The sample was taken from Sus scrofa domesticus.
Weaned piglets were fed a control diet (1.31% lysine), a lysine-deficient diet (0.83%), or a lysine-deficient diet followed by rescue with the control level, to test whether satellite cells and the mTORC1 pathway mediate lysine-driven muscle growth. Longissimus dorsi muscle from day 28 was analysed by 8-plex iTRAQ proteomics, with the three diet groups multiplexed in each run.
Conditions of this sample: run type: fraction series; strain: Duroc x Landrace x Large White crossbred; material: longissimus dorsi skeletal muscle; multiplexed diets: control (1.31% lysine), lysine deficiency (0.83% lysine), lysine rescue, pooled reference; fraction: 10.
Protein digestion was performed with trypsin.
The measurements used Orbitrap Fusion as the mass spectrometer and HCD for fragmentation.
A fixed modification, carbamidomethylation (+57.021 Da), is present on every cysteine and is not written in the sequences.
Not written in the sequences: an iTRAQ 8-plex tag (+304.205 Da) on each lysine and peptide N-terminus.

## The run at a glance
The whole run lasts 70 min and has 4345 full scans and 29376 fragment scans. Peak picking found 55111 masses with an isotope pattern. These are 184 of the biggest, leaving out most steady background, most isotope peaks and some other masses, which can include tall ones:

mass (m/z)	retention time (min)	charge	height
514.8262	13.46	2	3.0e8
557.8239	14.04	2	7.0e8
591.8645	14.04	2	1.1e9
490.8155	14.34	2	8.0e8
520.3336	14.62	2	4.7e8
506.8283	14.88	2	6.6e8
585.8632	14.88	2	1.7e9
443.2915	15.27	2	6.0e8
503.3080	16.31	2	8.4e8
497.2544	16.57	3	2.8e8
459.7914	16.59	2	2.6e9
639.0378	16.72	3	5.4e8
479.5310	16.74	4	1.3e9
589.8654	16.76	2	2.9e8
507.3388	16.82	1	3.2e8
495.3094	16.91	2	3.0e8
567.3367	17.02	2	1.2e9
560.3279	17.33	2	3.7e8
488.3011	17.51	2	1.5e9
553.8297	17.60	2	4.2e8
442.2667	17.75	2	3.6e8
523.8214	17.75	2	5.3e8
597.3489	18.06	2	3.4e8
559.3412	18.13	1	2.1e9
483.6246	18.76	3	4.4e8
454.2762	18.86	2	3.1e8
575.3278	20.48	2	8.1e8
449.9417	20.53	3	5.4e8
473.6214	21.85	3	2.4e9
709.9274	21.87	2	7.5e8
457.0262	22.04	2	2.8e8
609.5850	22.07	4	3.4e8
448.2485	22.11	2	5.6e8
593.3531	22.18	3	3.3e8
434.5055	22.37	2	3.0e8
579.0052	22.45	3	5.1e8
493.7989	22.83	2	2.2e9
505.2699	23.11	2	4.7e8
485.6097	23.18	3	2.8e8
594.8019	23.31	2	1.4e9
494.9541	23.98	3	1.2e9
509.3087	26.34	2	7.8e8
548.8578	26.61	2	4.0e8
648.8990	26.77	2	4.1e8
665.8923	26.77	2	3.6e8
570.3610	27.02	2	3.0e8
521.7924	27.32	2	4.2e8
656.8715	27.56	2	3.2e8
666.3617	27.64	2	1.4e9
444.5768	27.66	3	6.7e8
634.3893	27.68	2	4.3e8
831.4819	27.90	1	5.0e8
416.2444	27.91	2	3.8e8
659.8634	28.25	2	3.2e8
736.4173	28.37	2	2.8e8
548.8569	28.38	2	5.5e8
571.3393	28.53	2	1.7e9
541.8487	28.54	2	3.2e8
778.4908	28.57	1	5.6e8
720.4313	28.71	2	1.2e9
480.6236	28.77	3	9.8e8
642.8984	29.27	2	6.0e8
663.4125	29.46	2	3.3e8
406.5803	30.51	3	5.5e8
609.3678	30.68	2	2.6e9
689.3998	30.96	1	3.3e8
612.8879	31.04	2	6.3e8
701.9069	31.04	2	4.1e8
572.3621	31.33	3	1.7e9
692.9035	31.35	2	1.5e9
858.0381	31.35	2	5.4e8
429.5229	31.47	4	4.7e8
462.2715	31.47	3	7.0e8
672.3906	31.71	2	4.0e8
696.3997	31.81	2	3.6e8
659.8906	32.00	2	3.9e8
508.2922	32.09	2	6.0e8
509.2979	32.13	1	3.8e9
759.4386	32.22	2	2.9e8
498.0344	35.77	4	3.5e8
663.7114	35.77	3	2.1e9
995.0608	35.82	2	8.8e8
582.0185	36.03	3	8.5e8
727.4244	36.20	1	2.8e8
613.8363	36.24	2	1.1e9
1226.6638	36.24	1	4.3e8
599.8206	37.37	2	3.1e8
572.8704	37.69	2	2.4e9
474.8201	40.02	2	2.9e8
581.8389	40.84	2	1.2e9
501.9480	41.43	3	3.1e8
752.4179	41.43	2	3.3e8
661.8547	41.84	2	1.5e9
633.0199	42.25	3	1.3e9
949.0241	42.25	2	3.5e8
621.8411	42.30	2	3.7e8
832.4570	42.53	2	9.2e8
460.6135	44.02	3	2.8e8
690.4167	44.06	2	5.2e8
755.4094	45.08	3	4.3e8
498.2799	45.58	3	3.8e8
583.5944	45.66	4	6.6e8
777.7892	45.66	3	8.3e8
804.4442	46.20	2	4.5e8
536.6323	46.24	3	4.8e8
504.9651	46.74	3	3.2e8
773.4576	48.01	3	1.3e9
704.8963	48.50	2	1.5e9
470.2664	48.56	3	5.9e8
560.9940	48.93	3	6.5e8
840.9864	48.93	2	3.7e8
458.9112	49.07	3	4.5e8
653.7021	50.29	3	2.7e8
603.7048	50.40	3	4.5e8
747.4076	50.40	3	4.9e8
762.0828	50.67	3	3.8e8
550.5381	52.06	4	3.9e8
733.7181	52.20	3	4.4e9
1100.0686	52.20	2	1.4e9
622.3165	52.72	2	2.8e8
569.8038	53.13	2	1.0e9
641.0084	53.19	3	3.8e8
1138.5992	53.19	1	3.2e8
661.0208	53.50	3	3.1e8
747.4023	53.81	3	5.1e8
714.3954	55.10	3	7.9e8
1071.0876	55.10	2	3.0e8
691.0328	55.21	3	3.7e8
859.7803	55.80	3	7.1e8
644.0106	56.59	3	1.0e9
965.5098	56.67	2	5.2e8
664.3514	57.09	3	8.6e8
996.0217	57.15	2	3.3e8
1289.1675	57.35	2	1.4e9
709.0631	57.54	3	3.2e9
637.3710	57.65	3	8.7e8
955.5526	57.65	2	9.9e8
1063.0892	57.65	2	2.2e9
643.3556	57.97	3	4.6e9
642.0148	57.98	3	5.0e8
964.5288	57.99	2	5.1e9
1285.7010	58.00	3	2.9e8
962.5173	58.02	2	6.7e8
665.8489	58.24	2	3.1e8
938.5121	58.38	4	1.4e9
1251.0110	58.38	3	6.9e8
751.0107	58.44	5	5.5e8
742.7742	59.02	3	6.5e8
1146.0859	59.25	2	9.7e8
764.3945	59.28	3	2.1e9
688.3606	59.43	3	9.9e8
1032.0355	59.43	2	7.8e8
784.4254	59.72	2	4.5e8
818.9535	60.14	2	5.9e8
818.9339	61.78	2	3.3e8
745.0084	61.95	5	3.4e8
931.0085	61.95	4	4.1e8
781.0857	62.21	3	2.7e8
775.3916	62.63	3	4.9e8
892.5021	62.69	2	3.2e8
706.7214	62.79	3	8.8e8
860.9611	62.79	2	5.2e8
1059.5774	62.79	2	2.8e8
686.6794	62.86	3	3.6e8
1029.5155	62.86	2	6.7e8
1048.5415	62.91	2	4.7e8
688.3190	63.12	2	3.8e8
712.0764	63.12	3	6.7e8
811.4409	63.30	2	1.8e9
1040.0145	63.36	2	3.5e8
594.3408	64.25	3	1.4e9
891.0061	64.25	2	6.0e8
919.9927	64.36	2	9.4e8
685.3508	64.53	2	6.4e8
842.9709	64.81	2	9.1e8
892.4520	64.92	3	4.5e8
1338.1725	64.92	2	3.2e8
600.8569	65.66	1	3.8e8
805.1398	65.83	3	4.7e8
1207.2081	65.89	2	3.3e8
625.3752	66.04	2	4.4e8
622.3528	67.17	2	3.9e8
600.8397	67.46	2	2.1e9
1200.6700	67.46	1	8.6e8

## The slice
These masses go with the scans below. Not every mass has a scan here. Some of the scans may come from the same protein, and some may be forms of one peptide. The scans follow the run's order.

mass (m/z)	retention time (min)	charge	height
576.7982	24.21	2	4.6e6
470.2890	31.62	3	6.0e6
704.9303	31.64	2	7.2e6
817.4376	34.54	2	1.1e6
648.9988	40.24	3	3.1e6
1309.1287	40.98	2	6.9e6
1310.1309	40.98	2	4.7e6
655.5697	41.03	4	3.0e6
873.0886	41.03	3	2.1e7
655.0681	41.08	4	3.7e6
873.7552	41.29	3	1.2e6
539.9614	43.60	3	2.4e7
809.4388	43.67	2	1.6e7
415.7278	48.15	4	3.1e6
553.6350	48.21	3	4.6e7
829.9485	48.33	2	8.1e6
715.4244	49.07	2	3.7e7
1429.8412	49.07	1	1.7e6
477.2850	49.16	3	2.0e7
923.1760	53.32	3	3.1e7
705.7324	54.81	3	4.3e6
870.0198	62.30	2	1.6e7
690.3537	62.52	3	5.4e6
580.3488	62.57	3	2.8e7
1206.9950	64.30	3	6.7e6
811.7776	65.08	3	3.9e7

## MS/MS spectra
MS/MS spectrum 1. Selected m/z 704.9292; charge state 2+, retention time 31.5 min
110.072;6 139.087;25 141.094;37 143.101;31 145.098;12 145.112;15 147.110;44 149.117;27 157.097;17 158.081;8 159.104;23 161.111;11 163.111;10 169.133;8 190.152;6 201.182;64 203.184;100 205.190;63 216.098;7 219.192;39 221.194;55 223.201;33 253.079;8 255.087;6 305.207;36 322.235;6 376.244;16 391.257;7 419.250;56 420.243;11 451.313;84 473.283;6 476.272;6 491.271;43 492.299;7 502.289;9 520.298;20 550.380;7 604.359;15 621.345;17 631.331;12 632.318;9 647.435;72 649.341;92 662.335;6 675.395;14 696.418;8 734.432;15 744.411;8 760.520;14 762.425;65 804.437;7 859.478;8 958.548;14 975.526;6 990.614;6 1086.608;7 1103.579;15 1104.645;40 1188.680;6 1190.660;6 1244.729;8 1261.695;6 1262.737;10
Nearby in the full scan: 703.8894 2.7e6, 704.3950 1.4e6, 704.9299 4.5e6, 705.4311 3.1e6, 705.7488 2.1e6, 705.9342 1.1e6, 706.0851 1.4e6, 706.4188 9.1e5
Sequences that fit:
  NTELPVK (99%)
Protein: Myomesin-1 (MYOM1, A0A480KXA1)
Explained peaks: 391.257 is a1 | 419.250 is b1 | 451.313 is y1 | 492.299 is a2 | 502.289 is b2-H2O | 520.298 is b2 | 550.380 is y2 | 621.345 is a3 | 631.331 is b3-H2O | 632.318 is b3-NH3 | 647.435 is y3 | 649.341 is b3 | 696.418 is precursor-NH3^2+ | 734.432 is a4 | 744.411 is b4-H2O | 760.520 is y4 | 762.425 is b4 | 859.478 is b5 | 958.548 is b6 | 990.614 is y6

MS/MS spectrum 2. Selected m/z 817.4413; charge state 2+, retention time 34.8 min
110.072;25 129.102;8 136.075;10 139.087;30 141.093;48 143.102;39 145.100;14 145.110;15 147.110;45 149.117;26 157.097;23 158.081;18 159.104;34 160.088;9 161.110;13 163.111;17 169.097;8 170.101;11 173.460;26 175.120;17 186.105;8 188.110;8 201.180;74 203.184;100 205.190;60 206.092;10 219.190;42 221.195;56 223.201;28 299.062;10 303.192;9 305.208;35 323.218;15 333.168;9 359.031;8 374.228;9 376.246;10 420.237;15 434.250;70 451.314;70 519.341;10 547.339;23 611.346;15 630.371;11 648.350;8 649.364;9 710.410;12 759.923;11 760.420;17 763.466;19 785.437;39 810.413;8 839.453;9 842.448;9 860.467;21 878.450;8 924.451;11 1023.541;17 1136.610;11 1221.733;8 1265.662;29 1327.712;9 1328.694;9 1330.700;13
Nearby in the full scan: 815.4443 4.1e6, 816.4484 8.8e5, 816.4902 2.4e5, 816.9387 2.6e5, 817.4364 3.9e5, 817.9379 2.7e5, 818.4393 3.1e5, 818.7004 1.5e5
Sequences that fit:
  ELM[Oxidation]TEVCK (98%)
Protein: Myomesin-1 (MYOM1, A0A480KXA1)
Explained peaks: 305.208 is whole tag | 420.237 is y4^2+ | 434.250 is b1 | 451.314 is y1 | 519.341 is a2 | 547.339 is b2 | 611.346 is y2 | 630.371 is b3-CH4SO | 710.410 is y3 | 785.437 is precursor-CH4SO^2+ | 839.453 is y4 | 924.451 is b5 | 1023.541 is b6

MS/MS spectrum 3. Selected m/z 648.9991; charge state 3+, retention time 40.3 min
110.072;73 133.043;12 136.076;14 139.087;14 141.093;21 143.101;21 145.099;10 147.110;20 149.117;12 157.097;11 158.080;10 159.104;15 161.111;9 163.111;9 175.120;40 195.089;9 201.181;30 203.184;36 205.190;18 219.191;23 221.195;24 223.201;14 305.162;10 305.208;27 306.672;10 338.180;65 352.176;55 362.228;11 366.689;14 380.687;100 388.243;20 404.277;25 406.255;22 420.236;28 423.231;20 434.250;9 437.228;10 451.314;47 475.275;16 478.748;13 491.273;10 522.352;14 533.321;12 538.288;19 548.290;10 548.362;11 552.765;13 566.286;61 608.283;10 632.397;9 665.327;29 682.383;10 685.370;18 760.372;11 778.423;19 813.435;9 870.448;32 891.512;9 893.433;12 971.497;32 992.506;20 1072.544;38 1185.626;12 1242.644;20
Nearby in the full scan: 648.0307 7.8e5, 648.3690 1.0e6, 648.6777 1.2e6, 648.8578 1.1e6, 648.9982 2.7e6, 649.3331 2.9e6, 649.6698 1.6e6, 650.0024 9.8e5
Sequences that fit:
  TCHGLTTGQSYIFR (99%)
Protein: Myomesin-1 (MYOM1, A0A480KXA1)
Explained peaks: 110.072 is imm. H | 133.043 is imm. C(cam) | 136.076 is imm. Y | 175.120 is y1 | 195.089 is internal HG | 305.162 is y2-NH3 | 352.176 is b3^2+ | 380.687 is b4^2+ | 406.255 is b1 | 437.228 is b5^2+ | 478.748 is b6-H2O^2+ | 538.288 is b7^2+ | 548.290 is b2-H2O | 566.286 is b2 | 665.327 is b10-H2O^2+ | 685.370 is y5 | 760.372 is b4 | 813.435 is y6 | 870.448 is y7 | 971.497 is y8 | 1072.544 is y9 | 1185.626 is y10 | 1242.644 is y11

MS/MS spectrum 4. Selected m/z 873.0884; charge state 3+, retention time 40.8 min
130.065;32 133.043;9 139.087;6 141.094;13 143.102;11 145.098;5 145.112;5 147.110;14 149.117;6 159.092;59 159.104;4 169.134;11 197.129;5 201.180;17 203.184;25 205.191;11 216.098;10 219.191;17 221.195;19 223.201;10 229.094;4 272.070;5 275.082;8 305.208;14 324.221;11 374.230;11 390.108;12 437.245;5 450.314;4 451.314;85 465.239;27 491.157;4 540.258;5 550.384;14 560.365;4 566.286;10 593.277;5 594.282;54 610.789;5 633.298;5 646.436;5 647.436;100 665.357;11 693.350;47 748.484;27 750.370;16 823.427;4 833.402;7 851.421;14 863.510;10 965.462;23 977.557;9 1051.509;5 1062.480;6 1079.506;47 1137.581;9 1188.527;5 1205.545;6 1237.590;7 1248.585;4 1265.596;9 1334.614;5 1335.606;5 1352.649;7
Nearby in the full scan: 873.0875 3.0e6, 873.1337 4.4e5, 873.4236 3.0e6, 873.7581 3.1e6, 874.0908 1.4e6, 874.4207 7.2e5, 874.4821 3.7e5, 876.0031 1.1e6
Sequences that fit:
  CEVGTNNWSQCNDTPVK (99%)
Protein: Myomesin-1 (MYOM1, A0A480KXA1)
Explained peaks: 133.043 is imm. C(cam) | 159.092 is imm. W | 169.134 is internal PV-CO | 197.129 is internal PV | 216.098 is internal TN | 229.094 is internal NN | 275.082 is internal CN | 324.221 is y3^2+ | 390.108 is internal CND | 437.245 is a1 | 451.314 is y1 | 465.239 is b1 | 491.157 is internal CNDT | 550.384 is y2 | 566.286 is a2 | 594.282 is b2 | 647.436 is y3 | 665.357 is a3 | 693.350 is b3 | 748.484 is y4 | 750.370 is b4 | 823.427 is a5 | 833.402 is b5-H2O | 851.421 is b5 | 863.510 is y5 | 965.462 is b6 | 977.557 is y6 | 1051.509 is a7 | 1062.480 is b7-NH3 | 1079.506 is b7 | 1137.581 is y7 | 1334.614 is b9-H2O | 1335.606 is b9-H2O M+1

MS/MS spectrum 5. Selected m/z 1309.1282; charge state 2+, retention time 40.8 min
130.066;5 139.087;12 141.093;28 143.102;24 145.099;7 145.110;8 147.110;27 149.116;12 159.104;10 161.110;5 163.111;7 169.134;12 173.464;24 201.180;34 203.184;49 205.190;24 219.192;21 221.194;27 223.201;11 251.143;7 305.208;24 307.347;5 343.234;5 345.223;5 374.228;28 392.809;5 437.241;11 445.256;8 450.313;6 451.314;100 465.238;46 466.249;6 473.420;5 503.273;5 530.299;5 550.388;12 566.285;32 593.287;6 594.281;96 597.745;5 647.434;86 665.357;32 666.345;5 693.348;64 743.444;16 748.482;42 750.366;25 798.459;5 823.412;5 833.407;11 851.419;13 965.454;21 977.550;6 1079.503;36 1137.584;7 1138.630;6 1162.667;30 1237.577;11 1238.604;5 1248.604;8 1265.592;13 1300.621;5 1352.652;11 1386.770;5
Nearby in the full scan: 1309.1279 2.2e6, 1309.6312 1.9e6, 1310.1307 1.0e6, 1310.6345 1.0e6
Same neutral mass as scan 4, at another charge and at about the same time. The peaks in common include that scan's b6, b7, y1, y2, y3, y4, y6 and y7.
Sequences that fit:
  CEVGTNNWSQCNDTPVK (99%)
Protein: Myomesin-1 (MYOM1, A0A480KXA1)
Explained peaks: 305.208 is whole tag | 437.241 is a1 | 451.314 is y1 | 465.238 is b1 | 550.388 is y2 | 566.285 is a2 | 594.281 is b2 | 647.434 is y3 | 665.357 is a3 | 693.348 is b3 | 748.482 is y4 | 750.366 is b4 | 833.407 is b5-H2O | 851.419 is b5 | 965.454 is b6 | 977.550 is y6 | 1079.503 is b7 | 1137.584 is y7 | 1237.577 is a8 | 1248.604 is y8-NH3 | 1265.592 is b8 | 1300.621 is precursor-NH3^2+ | 1352.652 is y9

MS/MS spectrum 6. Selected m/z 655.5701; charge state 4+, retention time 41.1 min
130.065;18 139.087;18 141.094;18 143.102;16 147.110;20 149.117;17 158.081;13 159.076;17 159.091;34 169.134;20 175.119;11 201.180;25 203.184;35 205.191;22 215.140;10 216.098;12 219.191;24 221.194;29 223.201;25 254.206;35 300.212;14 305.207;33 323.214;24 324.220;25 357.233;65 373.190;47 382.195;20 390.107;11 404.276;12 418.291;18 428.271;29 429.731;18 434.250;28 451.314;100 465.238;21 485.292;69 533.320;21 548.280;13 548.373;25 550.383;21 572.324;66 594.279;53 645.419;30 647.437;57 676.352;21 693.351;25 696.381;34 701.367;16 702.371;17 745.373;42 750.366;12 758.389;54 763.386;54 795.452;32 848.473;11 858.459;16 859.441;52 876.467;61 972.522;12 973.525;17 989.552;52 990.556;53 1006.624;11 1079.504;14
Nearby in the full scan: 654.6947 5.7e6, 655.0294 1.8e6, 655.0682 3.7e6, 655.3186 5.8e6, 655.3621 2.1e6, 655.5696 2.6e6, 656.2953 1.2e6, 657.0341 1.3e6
Sequences that fit:
  CEVGTNNWSQCNDTPVK via the M+2 peak (95%)
Protein: Myomesin-1 (MYOM1, A0A480KXA1)
Explained peaks: 159.091 is imm. W | 305.207 is whole tag | 324.220 is y3^2+ | 451.314 is y1 | 465.238 is b1 | 550.383 is y2 | 594.279 is b2 | 647.437 is y3 | 693.351 is b3 | 750.366 is b4 | 1079.504 is b7

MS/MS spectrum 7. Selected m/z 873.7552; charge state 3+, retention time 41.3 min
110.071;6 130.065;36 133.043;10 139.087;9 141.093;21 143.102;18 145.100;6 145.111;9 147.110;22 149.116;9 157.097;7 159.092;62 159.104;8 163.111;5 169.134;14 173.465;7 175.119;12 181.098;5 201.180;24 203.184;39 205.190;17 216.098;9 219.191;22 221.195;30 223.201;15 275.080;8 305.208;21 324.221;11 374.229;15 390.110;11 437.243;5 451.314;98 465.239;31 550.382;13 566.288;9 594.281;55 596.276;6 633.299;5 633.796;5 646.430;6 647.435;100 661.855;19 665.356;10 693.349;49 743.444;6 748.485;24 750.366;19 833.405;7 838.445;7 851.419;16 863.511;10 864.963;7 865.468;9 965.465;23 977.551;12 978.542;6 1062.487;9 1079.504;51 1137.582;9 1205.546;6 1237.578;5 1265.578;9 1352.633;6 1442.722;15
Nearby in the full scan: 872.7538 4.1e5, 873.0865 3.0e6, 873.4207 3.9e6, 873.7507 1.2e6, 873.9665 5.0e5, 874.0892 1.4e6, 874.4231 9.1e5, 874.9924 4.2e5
Sequences that fit:
  CEVGTNNWSQCNDTPVK via the M+2 peak (98%)
Protein: Myomesin-1 (MYOM1, A0A480KXA1)
Explained peaks: 133.043 is imm. C(cam) | 157.097 is internal VG | 159.092 is imm. W | 216.098 is internal TN | 275.080 is internal CN | 305.208 is whole tag | 324.221 is y3^2+ | 437.243 is a1 | 451.314 is y1 | 465.239 is b1 | 550.382 is y2 | 566.288 is a2 | 594.281 is b2 | 647.435 is y3 | 665.356 is a3 | 693.349 is b3 | 748.485 is y4 | 750.366 is b4 | 833.405 is b5-H2O | 851.419 is b5 | 863.511 is y5 | 965.465 is b6 | 977.551 is y6 | 1062.487 is b7-NH3 | 1079.504 is b7 | 1137.582 is y7 | 1265.578 is b8

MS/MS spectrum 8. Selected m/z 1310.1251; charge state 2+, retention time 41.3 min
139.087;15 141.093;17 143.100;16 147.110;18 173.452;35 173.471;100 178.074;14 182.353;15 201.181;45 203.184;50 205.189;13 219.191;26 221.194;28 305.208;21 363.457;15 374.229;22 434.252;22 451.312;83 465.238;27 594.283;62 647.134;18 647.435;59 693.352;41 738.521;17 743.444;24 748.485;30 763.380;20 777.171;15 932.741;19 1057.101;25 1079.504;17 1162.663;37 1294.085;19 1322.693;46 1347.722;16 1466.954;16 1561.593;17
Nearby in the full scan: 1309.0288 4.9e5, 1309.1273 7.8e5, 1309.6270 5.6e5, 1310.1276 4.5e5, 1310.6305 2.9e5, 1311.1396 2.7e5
Sequences that fit:
  CEVGTNNWSQCNDTPVK via the M+2 peak (55%)
  CEVGTNNWSQCN[Deamidated]DTPVK via the M+1 peak (20%)
  CEVGTNNWSQ[Deamidated]CNDTPVK via the M+1 peak (15%)
A deamidated peptide is hard to tell from a heavier isotope of the unmodified one.
Protein: Myomesin-1 (MYOM1, A0A480KXA1)
Explained peaks for the leading candidate: 451.312 is y1 | 465.238 is b1 | 594.283 is b2 | 647.435 is y3 | 693.352 is b3 | 748.485 is y4 | 1079.504 is b7

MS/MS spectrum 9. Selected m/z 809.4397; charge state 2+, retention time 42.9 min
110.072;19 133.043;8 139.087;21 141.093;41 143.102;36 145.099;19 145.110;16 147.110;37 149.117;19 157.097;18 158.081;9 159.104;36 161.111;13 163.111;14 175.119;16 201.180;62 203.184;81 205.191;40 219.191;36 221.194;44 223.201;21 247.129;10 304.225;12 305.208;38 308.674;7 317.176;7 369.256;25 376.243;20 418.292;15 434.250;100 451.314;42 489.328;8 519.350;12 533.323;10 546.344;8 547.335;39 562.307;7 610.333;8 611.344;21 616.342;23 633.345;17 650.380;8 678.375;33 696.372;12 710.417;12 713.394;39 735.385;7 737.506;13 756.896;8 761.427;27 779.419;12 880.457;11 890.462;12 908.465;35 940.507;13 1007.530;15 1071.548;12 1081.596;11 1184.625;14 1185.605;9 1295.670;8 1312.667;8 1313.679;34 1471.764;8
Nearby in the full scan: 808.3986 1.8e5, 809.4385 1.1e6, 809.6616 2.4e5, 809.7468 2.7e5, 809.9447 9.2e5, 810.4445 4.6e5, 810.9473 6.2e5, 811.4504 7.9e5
Compared with scan 2, this peptide measures about 16.00 Da lighter. Shared peaks include scan 2's b1, b2, y1, y2 and y3. Moved by the same mass: scan 2's b5 to 908.465, b6 to 1007.530.
Sequences that fit:
  ELMTEVCK (99%)
Protein: Myomesin-1 (MYOM1, A0A480KXA1)
Explained peaks: 133.043 is imm. C(cam) | 305.208 is whole tag | 434.250 is b1 | 451.314 is y1 | 547.335 is b2 | 611.344 is y2 | 650.380 is a3 | 678.375 is b3 | 710.417 is y3 | 779.419 is b4 | 890.462 is b5-H2O | 908.465 is b5 | 940.507 is y5 | 1007.530 is b6 | 1071.548 is y6 | 1184.625 is y7

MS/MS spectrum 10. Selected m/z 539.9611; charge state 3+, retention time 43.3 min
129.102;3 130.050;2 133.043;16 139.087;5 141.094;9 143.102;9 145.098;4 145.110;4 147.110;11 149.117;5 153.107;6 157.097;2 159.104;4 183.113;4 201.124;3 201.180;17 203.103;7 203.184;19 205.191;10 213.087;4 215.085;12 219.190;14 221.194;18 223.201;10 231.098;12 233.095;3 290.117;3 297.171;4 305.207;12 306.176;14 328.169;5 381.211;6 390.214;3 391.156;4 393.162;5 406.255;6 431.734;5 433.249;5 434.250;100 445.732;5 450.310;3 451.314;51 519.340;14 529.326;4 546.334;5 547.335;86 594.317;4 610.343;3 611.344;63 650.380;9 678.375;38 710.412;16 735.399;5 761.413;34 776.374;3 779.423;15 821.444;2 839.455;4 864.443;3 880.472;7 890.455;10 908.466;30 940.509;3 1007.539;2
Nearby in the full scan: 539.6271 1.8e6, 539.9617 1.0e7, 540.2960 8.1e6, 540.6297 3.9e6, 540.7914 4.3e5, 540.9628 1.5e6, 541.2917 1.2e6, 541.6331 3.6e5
Same neutral mass as scan 9, in a different charge state and at about the same time. Recurring here: scan 9's b3, b4, b5, b6, y1, y2, y3 and y5.
Sequences that fit:
  ELMTEVCK (99%)
Protein: Myomesin-1 (MYOM1, A0A480KXA1)
Explained peaks: 133.043 is imm. C(cam) | 203.103 is internal TE-CO | 213.087 is internal TE-H2O | 215.085 is internal MT-H2O | 231.098 is internal TE | 233.095 is internal MT | 306.176 is y2^2+ | 406.255 is a1 | 434.250 is b1 | 451.314 is y1 | 519.340 is a2 | 529.326 is b2-H2O | 547.335 is b2 | 594.317 is y2-NH3 | 611.344 is y2 | 650.380 is a3 | 678.375 is b3 | 710.412 is y3 | 761.413 is b4-H2O | 779.423 is b4 | 821.444 is y4-H2O | 839.455 is y4 | 880.472 is a5 | 890.455 is b5-H2O | 908.466 is b5 | 940.509 is y5 | 1007.539 is b6

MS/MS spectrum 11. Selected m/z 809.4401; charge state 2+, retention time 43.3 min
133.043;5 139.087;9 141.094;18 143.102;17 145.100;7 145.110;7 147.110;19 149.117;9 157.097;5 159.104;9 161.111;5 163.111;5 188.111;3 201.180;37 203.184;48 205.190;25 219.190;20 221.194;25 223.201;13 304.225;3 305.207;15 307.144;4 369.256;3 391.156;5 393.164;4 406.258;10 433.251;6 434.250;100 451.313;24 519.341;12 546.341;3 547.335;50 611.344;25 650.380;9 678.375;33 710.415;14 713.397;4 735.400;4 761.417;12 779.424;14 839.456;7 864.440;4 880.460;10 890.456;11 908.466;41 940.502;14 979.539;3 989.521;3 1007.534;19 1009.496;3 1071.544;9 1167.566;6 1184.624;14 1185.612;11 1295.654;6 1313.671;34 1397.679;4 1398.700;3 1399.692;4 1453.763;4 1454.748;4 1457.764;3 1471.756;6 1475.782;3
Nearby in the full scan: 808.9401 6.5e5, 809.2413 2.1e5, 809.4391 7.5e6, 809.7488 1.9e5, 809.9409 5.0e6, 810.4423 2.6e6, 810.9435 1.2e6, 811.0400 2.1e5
The same precursor as scan 9 and at about the same time. Shared peaks include scan 9's b5, b6, y1, y2, y3, y5, y6 and y7.
Sequences that fit:
  ELMTEVCK (99%)
Protein: Myomesin-1 (MYOM1, A0A480KXA1)
Explained peaks: 133.043 is imm. C(cam) | 406.258 is a1 | 434.250 is b1 | 451.313 is y1 | 519.341 is a2 | 547.335 is b2 | 611.344 is y2 | 650.380 is a3 | 678.375 is b3 | 710.415 is y3 | 761.417 is b4-H2O | 779.424 is b4 | 839.456 is y4 | 890.456 is b5-H2O | 908.466 is b5 | 940.502 is y5 | 979.539 is a6 | 989.521 is b6-H2O | 1007.534 is b6 | 1071.544 is y6 | 1167.566 is b7 | 1184.624 is y7

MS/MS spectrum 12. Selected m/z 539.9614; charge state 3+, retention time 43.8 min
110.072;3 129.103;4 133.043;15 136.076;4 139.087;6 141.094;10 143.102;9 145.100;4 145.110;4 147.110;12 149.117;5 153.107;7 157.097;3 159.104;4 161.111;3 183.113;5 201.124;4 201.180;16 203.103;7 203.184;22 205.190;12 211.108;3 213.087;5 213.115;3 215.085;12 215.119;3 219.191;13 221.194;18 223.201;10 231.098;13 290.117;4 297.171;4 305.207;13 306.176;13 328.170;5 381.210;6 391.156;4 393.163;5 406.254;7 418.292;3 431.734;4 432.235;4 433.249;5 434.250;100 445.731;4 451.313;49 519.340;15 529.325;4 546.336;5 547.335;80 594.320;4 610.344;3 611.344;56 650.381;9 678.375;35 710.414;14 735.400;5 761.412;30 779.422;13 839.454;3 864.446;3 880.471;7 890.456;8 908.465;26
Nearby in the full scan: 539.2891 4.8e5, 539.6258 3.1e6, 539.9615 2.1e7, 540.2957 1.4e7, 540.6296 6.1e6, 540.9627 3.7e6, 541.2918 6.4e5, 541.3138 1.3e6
Same precursor as scan 10 and at about the same time. Recurring here: scan 10's b3, b4, b5, y1, y2, y2^2+, y3 and y4.
Sequences that fit:
  ELMTEVCK (99%)
Protein: Myomesin-1 (MYOM1, A0A480KXA1)
Explained peaks: 133.043 is imm. C(cam) | 306.176 is y2^2+ | 406.254 is a1 | 434.250 is b1 | 451.313 is y1 | 519.340 is a2 | 529.325 is b2-H2O | 547.335 is b2 | 594.320 is y2-NH3 | 611.344 is y2 | 650.381 is a3 | 678.375 is b3 | 710.414 is y3 | 761.412 is b4-H2O | 779.422 is b4 | 839.454 is y4 | 880.471 is a5 | 890.456 is b5-H2O | 908.465 is b5

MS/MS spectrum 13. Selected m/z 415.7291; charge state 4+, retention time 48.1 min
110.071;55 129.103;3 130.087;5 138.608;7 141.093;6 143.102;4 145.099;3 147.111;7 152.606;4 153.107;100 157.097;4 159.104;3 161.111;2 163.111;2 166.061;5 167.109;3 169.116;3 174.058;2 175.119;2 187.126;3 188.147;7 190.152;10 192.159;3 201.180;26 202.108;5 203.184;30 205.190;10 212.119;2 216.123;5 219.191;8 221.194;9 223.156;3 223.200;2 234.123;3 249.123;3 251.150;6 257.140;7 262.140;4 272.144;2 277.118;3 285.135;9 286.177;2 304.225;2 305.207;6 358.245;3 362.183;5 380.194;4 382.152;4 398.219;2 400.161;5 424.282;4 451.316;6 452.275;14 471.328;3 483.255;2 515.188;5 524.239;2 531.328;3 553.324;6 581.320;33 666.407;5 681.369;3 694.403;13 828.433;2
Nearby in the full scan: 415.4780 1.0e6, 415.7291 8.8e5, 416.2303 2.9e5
Sequences that fit:
  FEIHFDDK via the M+1 peak (99%)
Protein: Myomesin-1 (MYOM1, A0A480KXA1)
Explained peaks: 110.071 is imm. H | 398.219 is internal IHF | 400.161 is internal HFD | 424.282 is a1 | 451.316 is y1 | 452.275 is b1 | 483.255 is y5^2+ | 515.188 is internal HFDD | 553.324 is a2 | 581.320 is b2 | 666.407 is a3 | 681.369 is y3 | 694.403 is b3 | 828.433 is y4

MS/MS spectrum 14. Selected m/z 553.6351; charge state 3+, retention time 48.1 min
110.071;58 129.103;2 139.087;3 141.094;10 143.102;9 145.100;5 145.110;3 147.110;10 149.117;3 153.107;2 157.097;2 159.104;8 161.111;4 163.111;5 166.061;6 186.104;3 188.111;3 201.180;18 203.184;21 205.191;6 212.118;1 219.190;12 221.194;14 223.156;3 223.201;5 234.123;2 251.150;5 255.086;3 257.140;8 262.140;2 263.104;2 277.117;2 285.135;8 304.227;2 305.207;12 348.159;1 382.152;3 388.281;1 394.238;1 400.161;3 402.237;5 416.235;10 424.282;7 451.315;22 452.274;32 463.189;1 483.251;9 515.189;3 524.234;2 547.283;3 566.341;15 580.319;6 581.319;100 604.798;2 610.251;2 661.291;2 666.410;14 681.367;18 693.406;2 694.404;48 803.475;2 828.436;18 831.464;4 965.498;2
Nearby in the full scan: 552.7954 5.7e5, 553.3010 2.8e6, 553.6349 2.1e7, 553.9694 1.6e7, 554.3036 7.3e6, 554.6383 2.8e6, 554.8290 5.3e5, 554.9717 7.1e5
Sequences that fit:
  FEIHFDDK (99%)
Protein: Myomesin-1 (MYOM1, A0A480KXA1)
Explained peaks: 110.071 is imm. H | 223.156 is internal IH-CO | 251.150 is internal IH | 257.140 is internal HF-CO | 263.104 is internal FD | 285.135 is internal HF | 400.161 is internal HFD | 416.235 is b4^2+ | 424.282 is a1 | 451.315 is y1 | 452.274 is b1 | 483.251 is y5^2+ | 515.189 is internal HFDD | 547.283 is b6^2+ | 566.341 is y2 | 581.319 is b2 | 604.798 is b7^2+ | 666.410 is a3 | 681.367 is y3 | 694.404 is b3 | 828.436 is y4 | 831.464 is b4 | 965.498 is y5

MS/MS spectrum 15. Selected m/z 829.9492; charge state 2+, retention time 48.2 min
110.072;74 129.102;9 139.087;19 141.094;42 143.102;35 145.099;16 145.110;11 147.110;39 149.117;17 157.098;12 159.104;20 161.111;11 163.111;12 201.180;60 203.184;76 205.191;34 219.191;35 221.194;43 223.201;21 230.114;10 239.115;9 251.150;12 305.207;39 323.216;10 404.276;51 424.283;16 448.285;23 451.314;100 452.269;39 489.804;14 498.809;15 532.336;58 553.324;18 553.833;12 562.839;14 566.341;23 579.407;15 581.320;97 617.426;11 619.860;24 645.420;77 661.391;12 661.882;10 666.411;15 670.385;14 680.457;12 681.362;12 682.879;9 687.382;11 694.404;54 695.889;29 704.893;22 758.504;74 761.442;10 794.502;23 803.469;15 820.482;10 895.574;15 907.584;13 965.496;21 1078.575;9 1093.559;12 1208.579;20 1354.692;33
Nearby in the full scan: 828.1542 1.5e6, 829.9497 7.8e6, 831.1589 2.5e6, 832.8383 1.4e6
The same neutral mass as scan 14, in a different charge state and at about the same time. Shared peaks include scan 14's b2, b3, y1, y2, y3 and y5.
Sequences that fit:
  FEIHFDDK (98%)
Protein: Myomesin-1 (MYOM1, A0A480KXA1)
Explained peaks: 110.072 is imm. H | 424.283 is a1 | 451.314 is y1 | 553.324 is a2 | 566.341 is y2 | 581.320 is b2 | 666.411 is a3 | 681.362 is y3 | 694.404 is b3 | 965.496 is y5 | 1078.575 is y6 | 1093.559 is b6 | 1208.579 is b7

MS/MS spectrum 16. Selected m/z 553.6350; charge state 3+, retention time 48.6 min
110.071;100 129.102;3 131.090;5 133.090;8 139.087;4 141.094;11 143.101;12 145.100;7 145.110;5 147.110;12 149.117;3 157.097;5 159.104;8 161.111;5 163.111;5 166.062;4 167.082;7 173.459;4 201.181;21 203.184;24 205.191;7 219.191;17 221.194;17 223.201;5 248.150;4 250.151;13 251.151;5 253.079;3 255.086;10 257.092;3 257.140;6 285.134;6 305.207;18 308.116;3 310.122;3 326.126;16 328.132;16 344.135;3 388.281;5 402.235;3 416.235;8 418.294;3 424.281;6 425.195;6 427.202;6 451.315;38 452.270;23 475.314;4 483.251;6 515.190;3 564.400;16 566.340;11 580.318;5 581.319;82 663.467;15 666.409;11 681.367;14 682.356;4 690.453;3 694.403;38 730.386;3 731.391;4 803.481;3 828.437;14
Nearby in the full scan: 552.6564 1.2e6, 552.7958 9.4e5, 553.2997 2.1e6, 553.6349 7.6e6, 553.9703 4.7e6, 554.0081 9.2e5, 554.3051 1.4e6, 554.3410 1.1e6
The same precursor as scan 14 and at about the same time. Recurring here: scan 14's b2, b3, b4^2+, y1, y2, y3, y4 and y5^2+.
Sequences that fit:
  FEIHFDDK (99%)
Protein: Myomesin-1 (MYOM1, A0A480KXA1)
Explained peaks: 110.071 is imm. H | 251.151 is internal IH | 257.140 is internal HF-CO | 285.134 is internal HF | 416.235 is b4^2+ | 424.281 is a1 | 451.315 is y1 | 483.251 is y5^2+ | 566.340 is y2 | 581.319 is b2 | 666.409 is a3 | 681.367 is y3 | 694.403 is b3 | 828.437 is y4

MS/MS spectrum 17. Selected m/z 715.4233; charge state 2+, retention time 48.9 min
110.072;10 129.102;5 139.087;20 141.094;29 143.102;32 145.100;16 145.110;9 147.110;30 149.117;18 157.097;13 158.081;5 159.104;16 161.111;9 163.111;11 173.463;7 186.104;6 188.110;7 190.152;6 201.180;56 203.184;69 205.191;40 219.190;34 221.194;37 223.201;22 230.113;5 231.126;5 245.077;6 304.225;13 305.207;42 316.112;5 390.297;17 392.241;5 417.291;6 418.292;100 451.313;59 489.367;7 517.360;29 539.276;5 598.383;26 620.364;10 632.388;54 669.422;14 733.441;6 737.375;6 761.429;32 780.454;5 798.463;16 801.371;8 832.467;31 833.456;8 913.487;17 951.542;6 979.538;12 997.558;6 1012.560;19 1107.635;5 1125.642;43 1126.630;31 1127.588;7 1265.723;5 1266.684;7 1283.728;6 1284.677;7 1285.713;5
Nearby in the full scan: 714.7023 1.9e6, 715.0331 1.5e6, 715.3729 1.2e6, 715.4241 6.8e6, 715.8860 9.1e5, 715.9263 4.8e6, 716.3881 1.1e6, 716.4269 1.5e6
Sequences that fit:
  LVDEAFK (99%)
Protein: Myomesin-1 (MYOM1, A0A480KXA1)
Explained peaks: 316.112 is internal DEA | 390.297 is a1 | 418.292 is b1 | 451.313 is y1 | 489.367 is a2 | 517.360 is b2 | 598.383 is y2 | 632.388 is b3 | 669.422 is y3 | 761.429 is b4 | 780.454 is y4-H2O | 798.463 is y4 | 832.467 is b5 | 913.487 is y5 | 951.542 is a6 | 979.538 is b6 | 1012.560 is y6

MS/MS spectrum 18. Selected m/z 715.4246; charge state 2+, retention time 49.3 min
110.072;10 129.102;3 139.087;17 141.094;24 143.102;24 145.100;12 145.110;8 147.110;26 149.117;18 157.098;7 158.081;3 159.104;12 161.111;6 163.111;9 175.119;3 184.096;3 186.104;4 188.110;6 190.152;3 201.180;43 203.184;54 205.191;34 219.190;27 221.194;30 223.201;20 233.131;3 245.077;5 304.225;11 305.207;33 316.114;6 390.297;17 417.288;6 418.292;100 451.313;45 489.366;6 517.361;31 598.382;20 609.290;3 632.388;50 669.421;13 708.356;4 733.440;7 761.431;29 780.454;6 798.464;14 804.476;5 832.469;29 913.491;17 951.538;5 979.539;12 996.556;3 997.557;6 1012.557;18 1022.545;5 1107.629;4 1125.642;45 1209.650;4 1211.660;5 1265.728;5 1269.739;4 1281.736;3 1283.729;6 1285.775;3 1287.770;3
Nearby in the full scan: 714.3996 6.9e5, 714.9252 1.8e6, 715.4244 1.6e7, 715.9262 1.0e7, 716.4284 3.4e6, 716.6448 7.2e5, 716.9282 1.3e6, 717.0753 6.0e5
Same precursor as scan 17 and at about the same time. The peaks in common include scan 17's b5, b6, y1, y2, y3, y4, y5 and y6.
Sequences that fit:
  LVDEAFK (99%)
Protein: Myomesin-1 (MYOM1, A0A480KXA1)
Explained peaks: 245.077 is internal DE | 316.114 is internal DEA | 390.297 is a1 | 418.292 is b1 | 451.313 is y1 | 489.366 is a2 | 517.361 is b2 | 598.382 is y2 | 632.388 is b3 | 669.421 is y3 | 733.440 is a4 | 761.431 is b4 | 780.454 is y4-H2O | 798.464 is y4 | 804.476 is a5 | 832.469 is b5 | 913.491 is y5 | 951.538 is a6 | 979.539 is b6 | 1012.557 is y6

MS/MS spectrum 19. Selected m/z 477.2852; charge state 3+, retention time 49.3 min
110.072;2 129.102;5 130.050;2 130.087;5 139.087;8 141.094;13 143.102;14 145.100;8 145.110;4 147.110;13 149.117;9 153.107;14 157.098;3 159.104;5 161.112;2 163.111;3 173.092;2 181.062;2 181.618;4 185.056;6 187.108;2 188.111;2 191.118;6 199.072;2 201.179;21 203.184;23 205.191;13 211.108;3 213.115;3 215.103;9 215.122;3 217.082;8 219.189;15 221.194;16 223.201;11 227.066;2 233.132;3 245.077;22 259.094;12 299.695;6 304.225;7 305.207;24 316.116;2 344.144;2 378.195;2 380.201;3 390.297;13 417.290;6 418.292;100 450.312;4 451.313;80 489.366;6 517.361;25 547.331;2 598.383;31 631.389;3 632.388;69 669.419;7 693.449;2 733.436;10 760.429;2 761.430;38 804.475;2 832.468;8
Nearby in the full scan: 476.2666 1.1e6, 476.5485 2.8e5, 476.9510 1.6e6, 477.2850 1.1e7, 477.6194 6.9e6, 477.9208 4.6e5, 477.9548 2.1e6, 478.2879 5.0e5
The same neutral mass as scan 18, at another charge and at about the same time. Shared peaks include scan 18's b1, b2, b3, b4, b5, y1, y2 and y3.
Sequences that fit:
  LVDEAFK (99%)
Protein: Myomesin-1 (MYOM1, A0A480KXA1)
Explained peaks: 187.108 is internal VD-CO | 215.103 is internal VD | 217.082 is internal DE-CO | 227.066 is internal DE-H2O | 245.077 is internal DE | 299.695 is y2^2+ | 344.144 is internal VDE | 390.297 is a1 | 418.292 is b1 | 451.313 is y1 | 489.366 is a2 | 517.361 is b2 | 598.383 is y2 | 632.388 is b3 | 669.419 is y3 | 733.436 is a4 | 761.430 is b4 | 804.475 is a5 | 832.468 is b5

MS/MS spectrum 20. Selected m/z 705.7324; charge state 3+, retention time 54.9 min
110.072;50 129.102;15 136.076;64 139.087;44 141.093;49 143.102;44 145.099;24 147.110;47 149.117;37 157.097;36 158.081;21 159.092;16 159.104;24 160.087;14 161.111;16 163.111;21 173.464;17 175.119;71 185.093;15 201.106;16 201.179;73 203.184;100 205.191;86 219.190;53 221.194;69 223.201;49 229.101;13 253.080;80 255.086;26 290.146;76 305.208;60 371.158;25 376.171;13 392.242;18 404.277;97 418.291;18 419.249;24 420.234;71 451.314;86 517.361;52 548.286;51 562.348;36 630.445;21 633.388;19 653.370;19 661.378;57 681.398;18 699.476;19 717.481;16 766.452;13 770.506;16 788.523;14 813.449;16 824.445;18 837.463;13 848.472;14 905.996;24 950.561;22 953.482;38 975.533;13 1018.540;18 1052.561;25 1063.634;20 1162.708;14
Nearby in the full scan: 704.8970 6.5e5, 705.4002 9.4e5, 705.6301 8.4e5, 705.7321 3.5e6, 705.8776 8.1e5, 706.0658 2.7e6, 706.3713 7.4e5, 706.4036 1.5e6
Sequences that fit:
  DAGIYEVILKDDR (99%)
Protein: Myomesin-1 (MYOM1, A0A480KXA1)
Explained peaks: 136.076 is imm. Y | 175.119 is y1 | 290.146 is y2 | 392.242 is a1 | 419.249 is y4^2+ | 420.234 is b1 | 633.388 is a4 | 661.378 is b4 | 824.445 is b5 | 837.463 is y4 | 848.472 is y12^2+ | 950.561 is y5 | 953.482 is b6 | 1052.561 is b7 | 1063.634 is y6 | 1162.708 is y7

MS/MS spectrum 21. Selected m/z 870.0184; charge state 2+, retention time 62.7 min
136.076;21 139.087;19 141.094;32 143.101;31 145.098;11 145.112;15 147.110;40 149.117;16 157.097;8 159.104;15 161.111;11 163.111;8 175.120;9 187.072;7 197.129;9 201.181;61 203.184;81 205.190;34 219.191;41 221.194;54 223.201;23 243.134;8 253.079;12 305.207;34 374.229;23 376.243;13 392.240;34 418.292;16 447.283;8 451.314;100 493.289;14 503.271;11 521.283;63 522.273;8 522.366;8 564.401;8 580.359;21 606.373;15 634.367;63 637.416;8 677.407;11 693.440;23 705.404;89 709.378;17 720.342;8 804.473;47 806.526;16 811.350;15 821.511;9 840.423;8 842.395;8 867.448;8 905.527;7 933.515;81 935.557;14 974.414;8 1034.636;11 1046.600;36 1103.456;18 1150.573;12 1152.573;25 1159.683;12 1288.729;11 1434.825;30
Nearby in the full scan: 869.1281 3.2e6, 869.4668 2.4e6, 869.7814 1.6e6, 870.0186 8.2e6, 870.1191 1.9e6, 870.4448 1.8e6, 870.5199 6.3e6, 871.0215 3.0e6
Sequences that fit:
  SELAVEILEK (99%)
Protein: Myomesin-1 (MYOM1, A0A480KXA1)
Explained peaks: 243.134 is internal EL | 392.240 is b1 | 451.314 is y1 | 493.289 is a2 | 503.271 is b2-H2O | 521.283 is b2 | 580.359 is y2 | 606.373 is a3 | 634.367 is b3 | 677.407 is a4 | 693.440 is y3 | 705.404 is b4 | 804.473 is b5 | 806.526 is y4 | 933.515 is b6 | 935.557 is y5 | 1034.636 is y6 | 1046.600 is b7 | 1159.683 is b8 | 1288.729 is b9

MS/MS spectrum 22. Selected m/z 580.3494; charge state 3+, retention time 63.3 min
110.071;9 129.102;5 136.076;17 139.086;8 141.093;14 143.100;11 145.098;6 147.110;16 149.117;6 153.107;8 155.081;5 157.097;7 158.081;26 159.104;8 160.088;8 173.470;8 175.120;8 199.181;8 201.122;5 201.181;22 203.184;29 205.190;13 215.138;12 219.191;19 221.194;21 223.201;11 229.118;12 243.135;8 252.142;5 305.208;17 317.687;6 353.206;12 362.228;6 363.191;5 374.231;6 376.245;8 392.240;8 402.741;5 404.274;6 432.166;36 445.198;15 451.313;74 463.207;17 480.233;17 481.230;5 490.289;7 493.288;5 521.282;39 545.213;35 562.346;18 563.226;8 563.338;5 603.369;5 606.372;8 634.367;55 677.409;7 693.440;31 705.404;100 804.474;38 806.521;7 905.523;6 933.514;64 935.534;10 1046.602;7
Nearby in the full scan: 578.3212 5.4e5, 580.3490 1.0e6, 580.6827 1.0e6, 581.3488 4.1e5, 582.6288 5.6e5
The same neutral mass as scan 21, at another charge. Shared peaks include that scan's b3, b4, b5, b6, b7, y1, y3 and y4.
Sequences that fit:
  SELAVEILEK (99%)
Protein: Myomesin-1 (MYOM1, A0A480KXA1)
Explained peaks: 201.122 is internal VE-CO | 229.118 is internal VE | 392.240 is b1 | 451.313 is y1 | 493.288 is a2 | 521.282 is b2 | 562.346 is y2-H2O | 563.338 is y2-NH3 | 606.372 is a3 | 634.367 is b3 | 677.409 is a4 | 693.440 is y3 | 705.404 is b4 | 804.474 is b5 | 806.521 is y4 | 905.523 is a6 | 933.514 is b6 | 1046.602 is b7

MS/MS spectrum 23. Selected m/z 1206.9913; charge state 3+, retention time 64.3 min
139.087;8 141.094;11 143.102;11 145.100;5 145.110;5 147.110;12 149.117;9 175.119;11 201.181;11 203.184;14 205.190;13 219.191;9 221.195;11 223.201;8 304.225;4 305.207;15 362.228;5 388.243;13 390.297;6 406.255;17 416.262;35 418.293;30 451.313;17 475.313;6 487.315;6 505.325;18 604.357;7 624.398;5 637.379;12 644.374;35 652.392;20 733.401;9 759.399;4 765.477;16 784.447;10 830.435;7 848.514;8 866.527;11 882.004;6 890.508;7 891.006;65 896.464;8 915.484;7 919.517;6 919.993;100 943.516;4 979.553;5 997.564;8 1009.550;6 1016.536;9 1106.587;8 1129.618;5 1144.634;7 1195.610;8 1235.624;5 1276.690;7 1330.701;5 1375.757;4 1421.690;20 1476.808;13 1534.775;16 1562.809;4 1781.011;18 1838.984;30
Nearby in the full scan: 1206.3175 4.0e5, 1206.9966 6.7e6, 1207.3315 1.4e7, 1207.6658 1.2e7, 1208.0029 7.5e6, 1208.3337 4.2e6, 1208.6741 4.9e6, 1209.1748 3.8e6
Sequences that fit: no confident match

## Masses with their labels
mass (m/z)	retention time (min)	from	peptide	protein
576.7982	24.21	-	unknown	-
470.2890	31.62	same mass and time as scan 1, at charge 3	NTELPVK	MYOM1
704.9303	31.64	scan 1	NTELPVK	MYOM1
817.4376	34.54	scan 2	ELM[Oxidation]TEVCK	MYOM1
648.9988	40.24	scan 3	TCHGLTTGQSYIFR	MYOM1
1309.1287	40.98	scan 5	CEVGTNNWSQCNDTPVK	MYOM1
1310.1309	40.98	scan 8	CEVGTNNWSQCNDTPVK via the M+2 peak (uncertain)	MYOM1
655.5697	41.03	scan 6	CEVGTNNWSQCNDTPVK via the M+2 peak	MYOM1
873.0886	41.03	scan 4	CEVGTNNWSQCNDTPVK	MYOM1
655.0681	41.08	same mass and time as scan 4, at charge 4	CEVGTNNWSQCNDTPVK	MYOM1
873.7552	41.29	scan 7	CEVGTNNWSQCNDTPVK via the M+2 peak	MYOM1
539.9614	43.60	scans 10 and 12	ELMTEVCK	MYOM1
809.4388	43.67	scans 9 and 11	ELMTEVCK	MYOM1
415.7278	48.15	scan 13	FEIHFDDK via the M+1 peak	MYOM1
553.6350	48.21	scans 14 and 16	FEIHFDDK	MYOM1
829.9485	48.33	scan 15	FEIHFDDK	MYOM1
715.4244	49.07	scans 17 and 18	LVDEAFK	MYOM1
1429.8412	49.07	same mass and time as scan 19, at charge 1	LVDEAFK	MYOM1
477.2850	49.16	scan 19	LVDEAFK	MYOM1
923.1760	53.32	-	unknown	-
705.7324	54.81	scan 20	DAGIYEVILKDDR	MYOM1
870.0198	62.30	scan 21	SELAVEILEK	MYOM1
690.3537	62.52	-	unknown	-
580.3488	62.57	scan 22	SELAVEILEK	MYOM1
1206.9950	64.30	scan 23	unknown	-
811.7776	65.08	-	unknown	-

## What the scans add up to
- Scans 1, 2, 3, 4, 5, 6, 7, 8, 9, 10, 11, 12, 13, 14, 15, 16, 17, 18, 19, 20, 21 and 22: 8 peptides of Myomesin-1 (MYOM1, A0A480KXA1). These scans cover residues 371-378, 517-533, 655-661, 765-778, 1216-1225, 1390-1402 and 1411-1425 of its 1656 residues.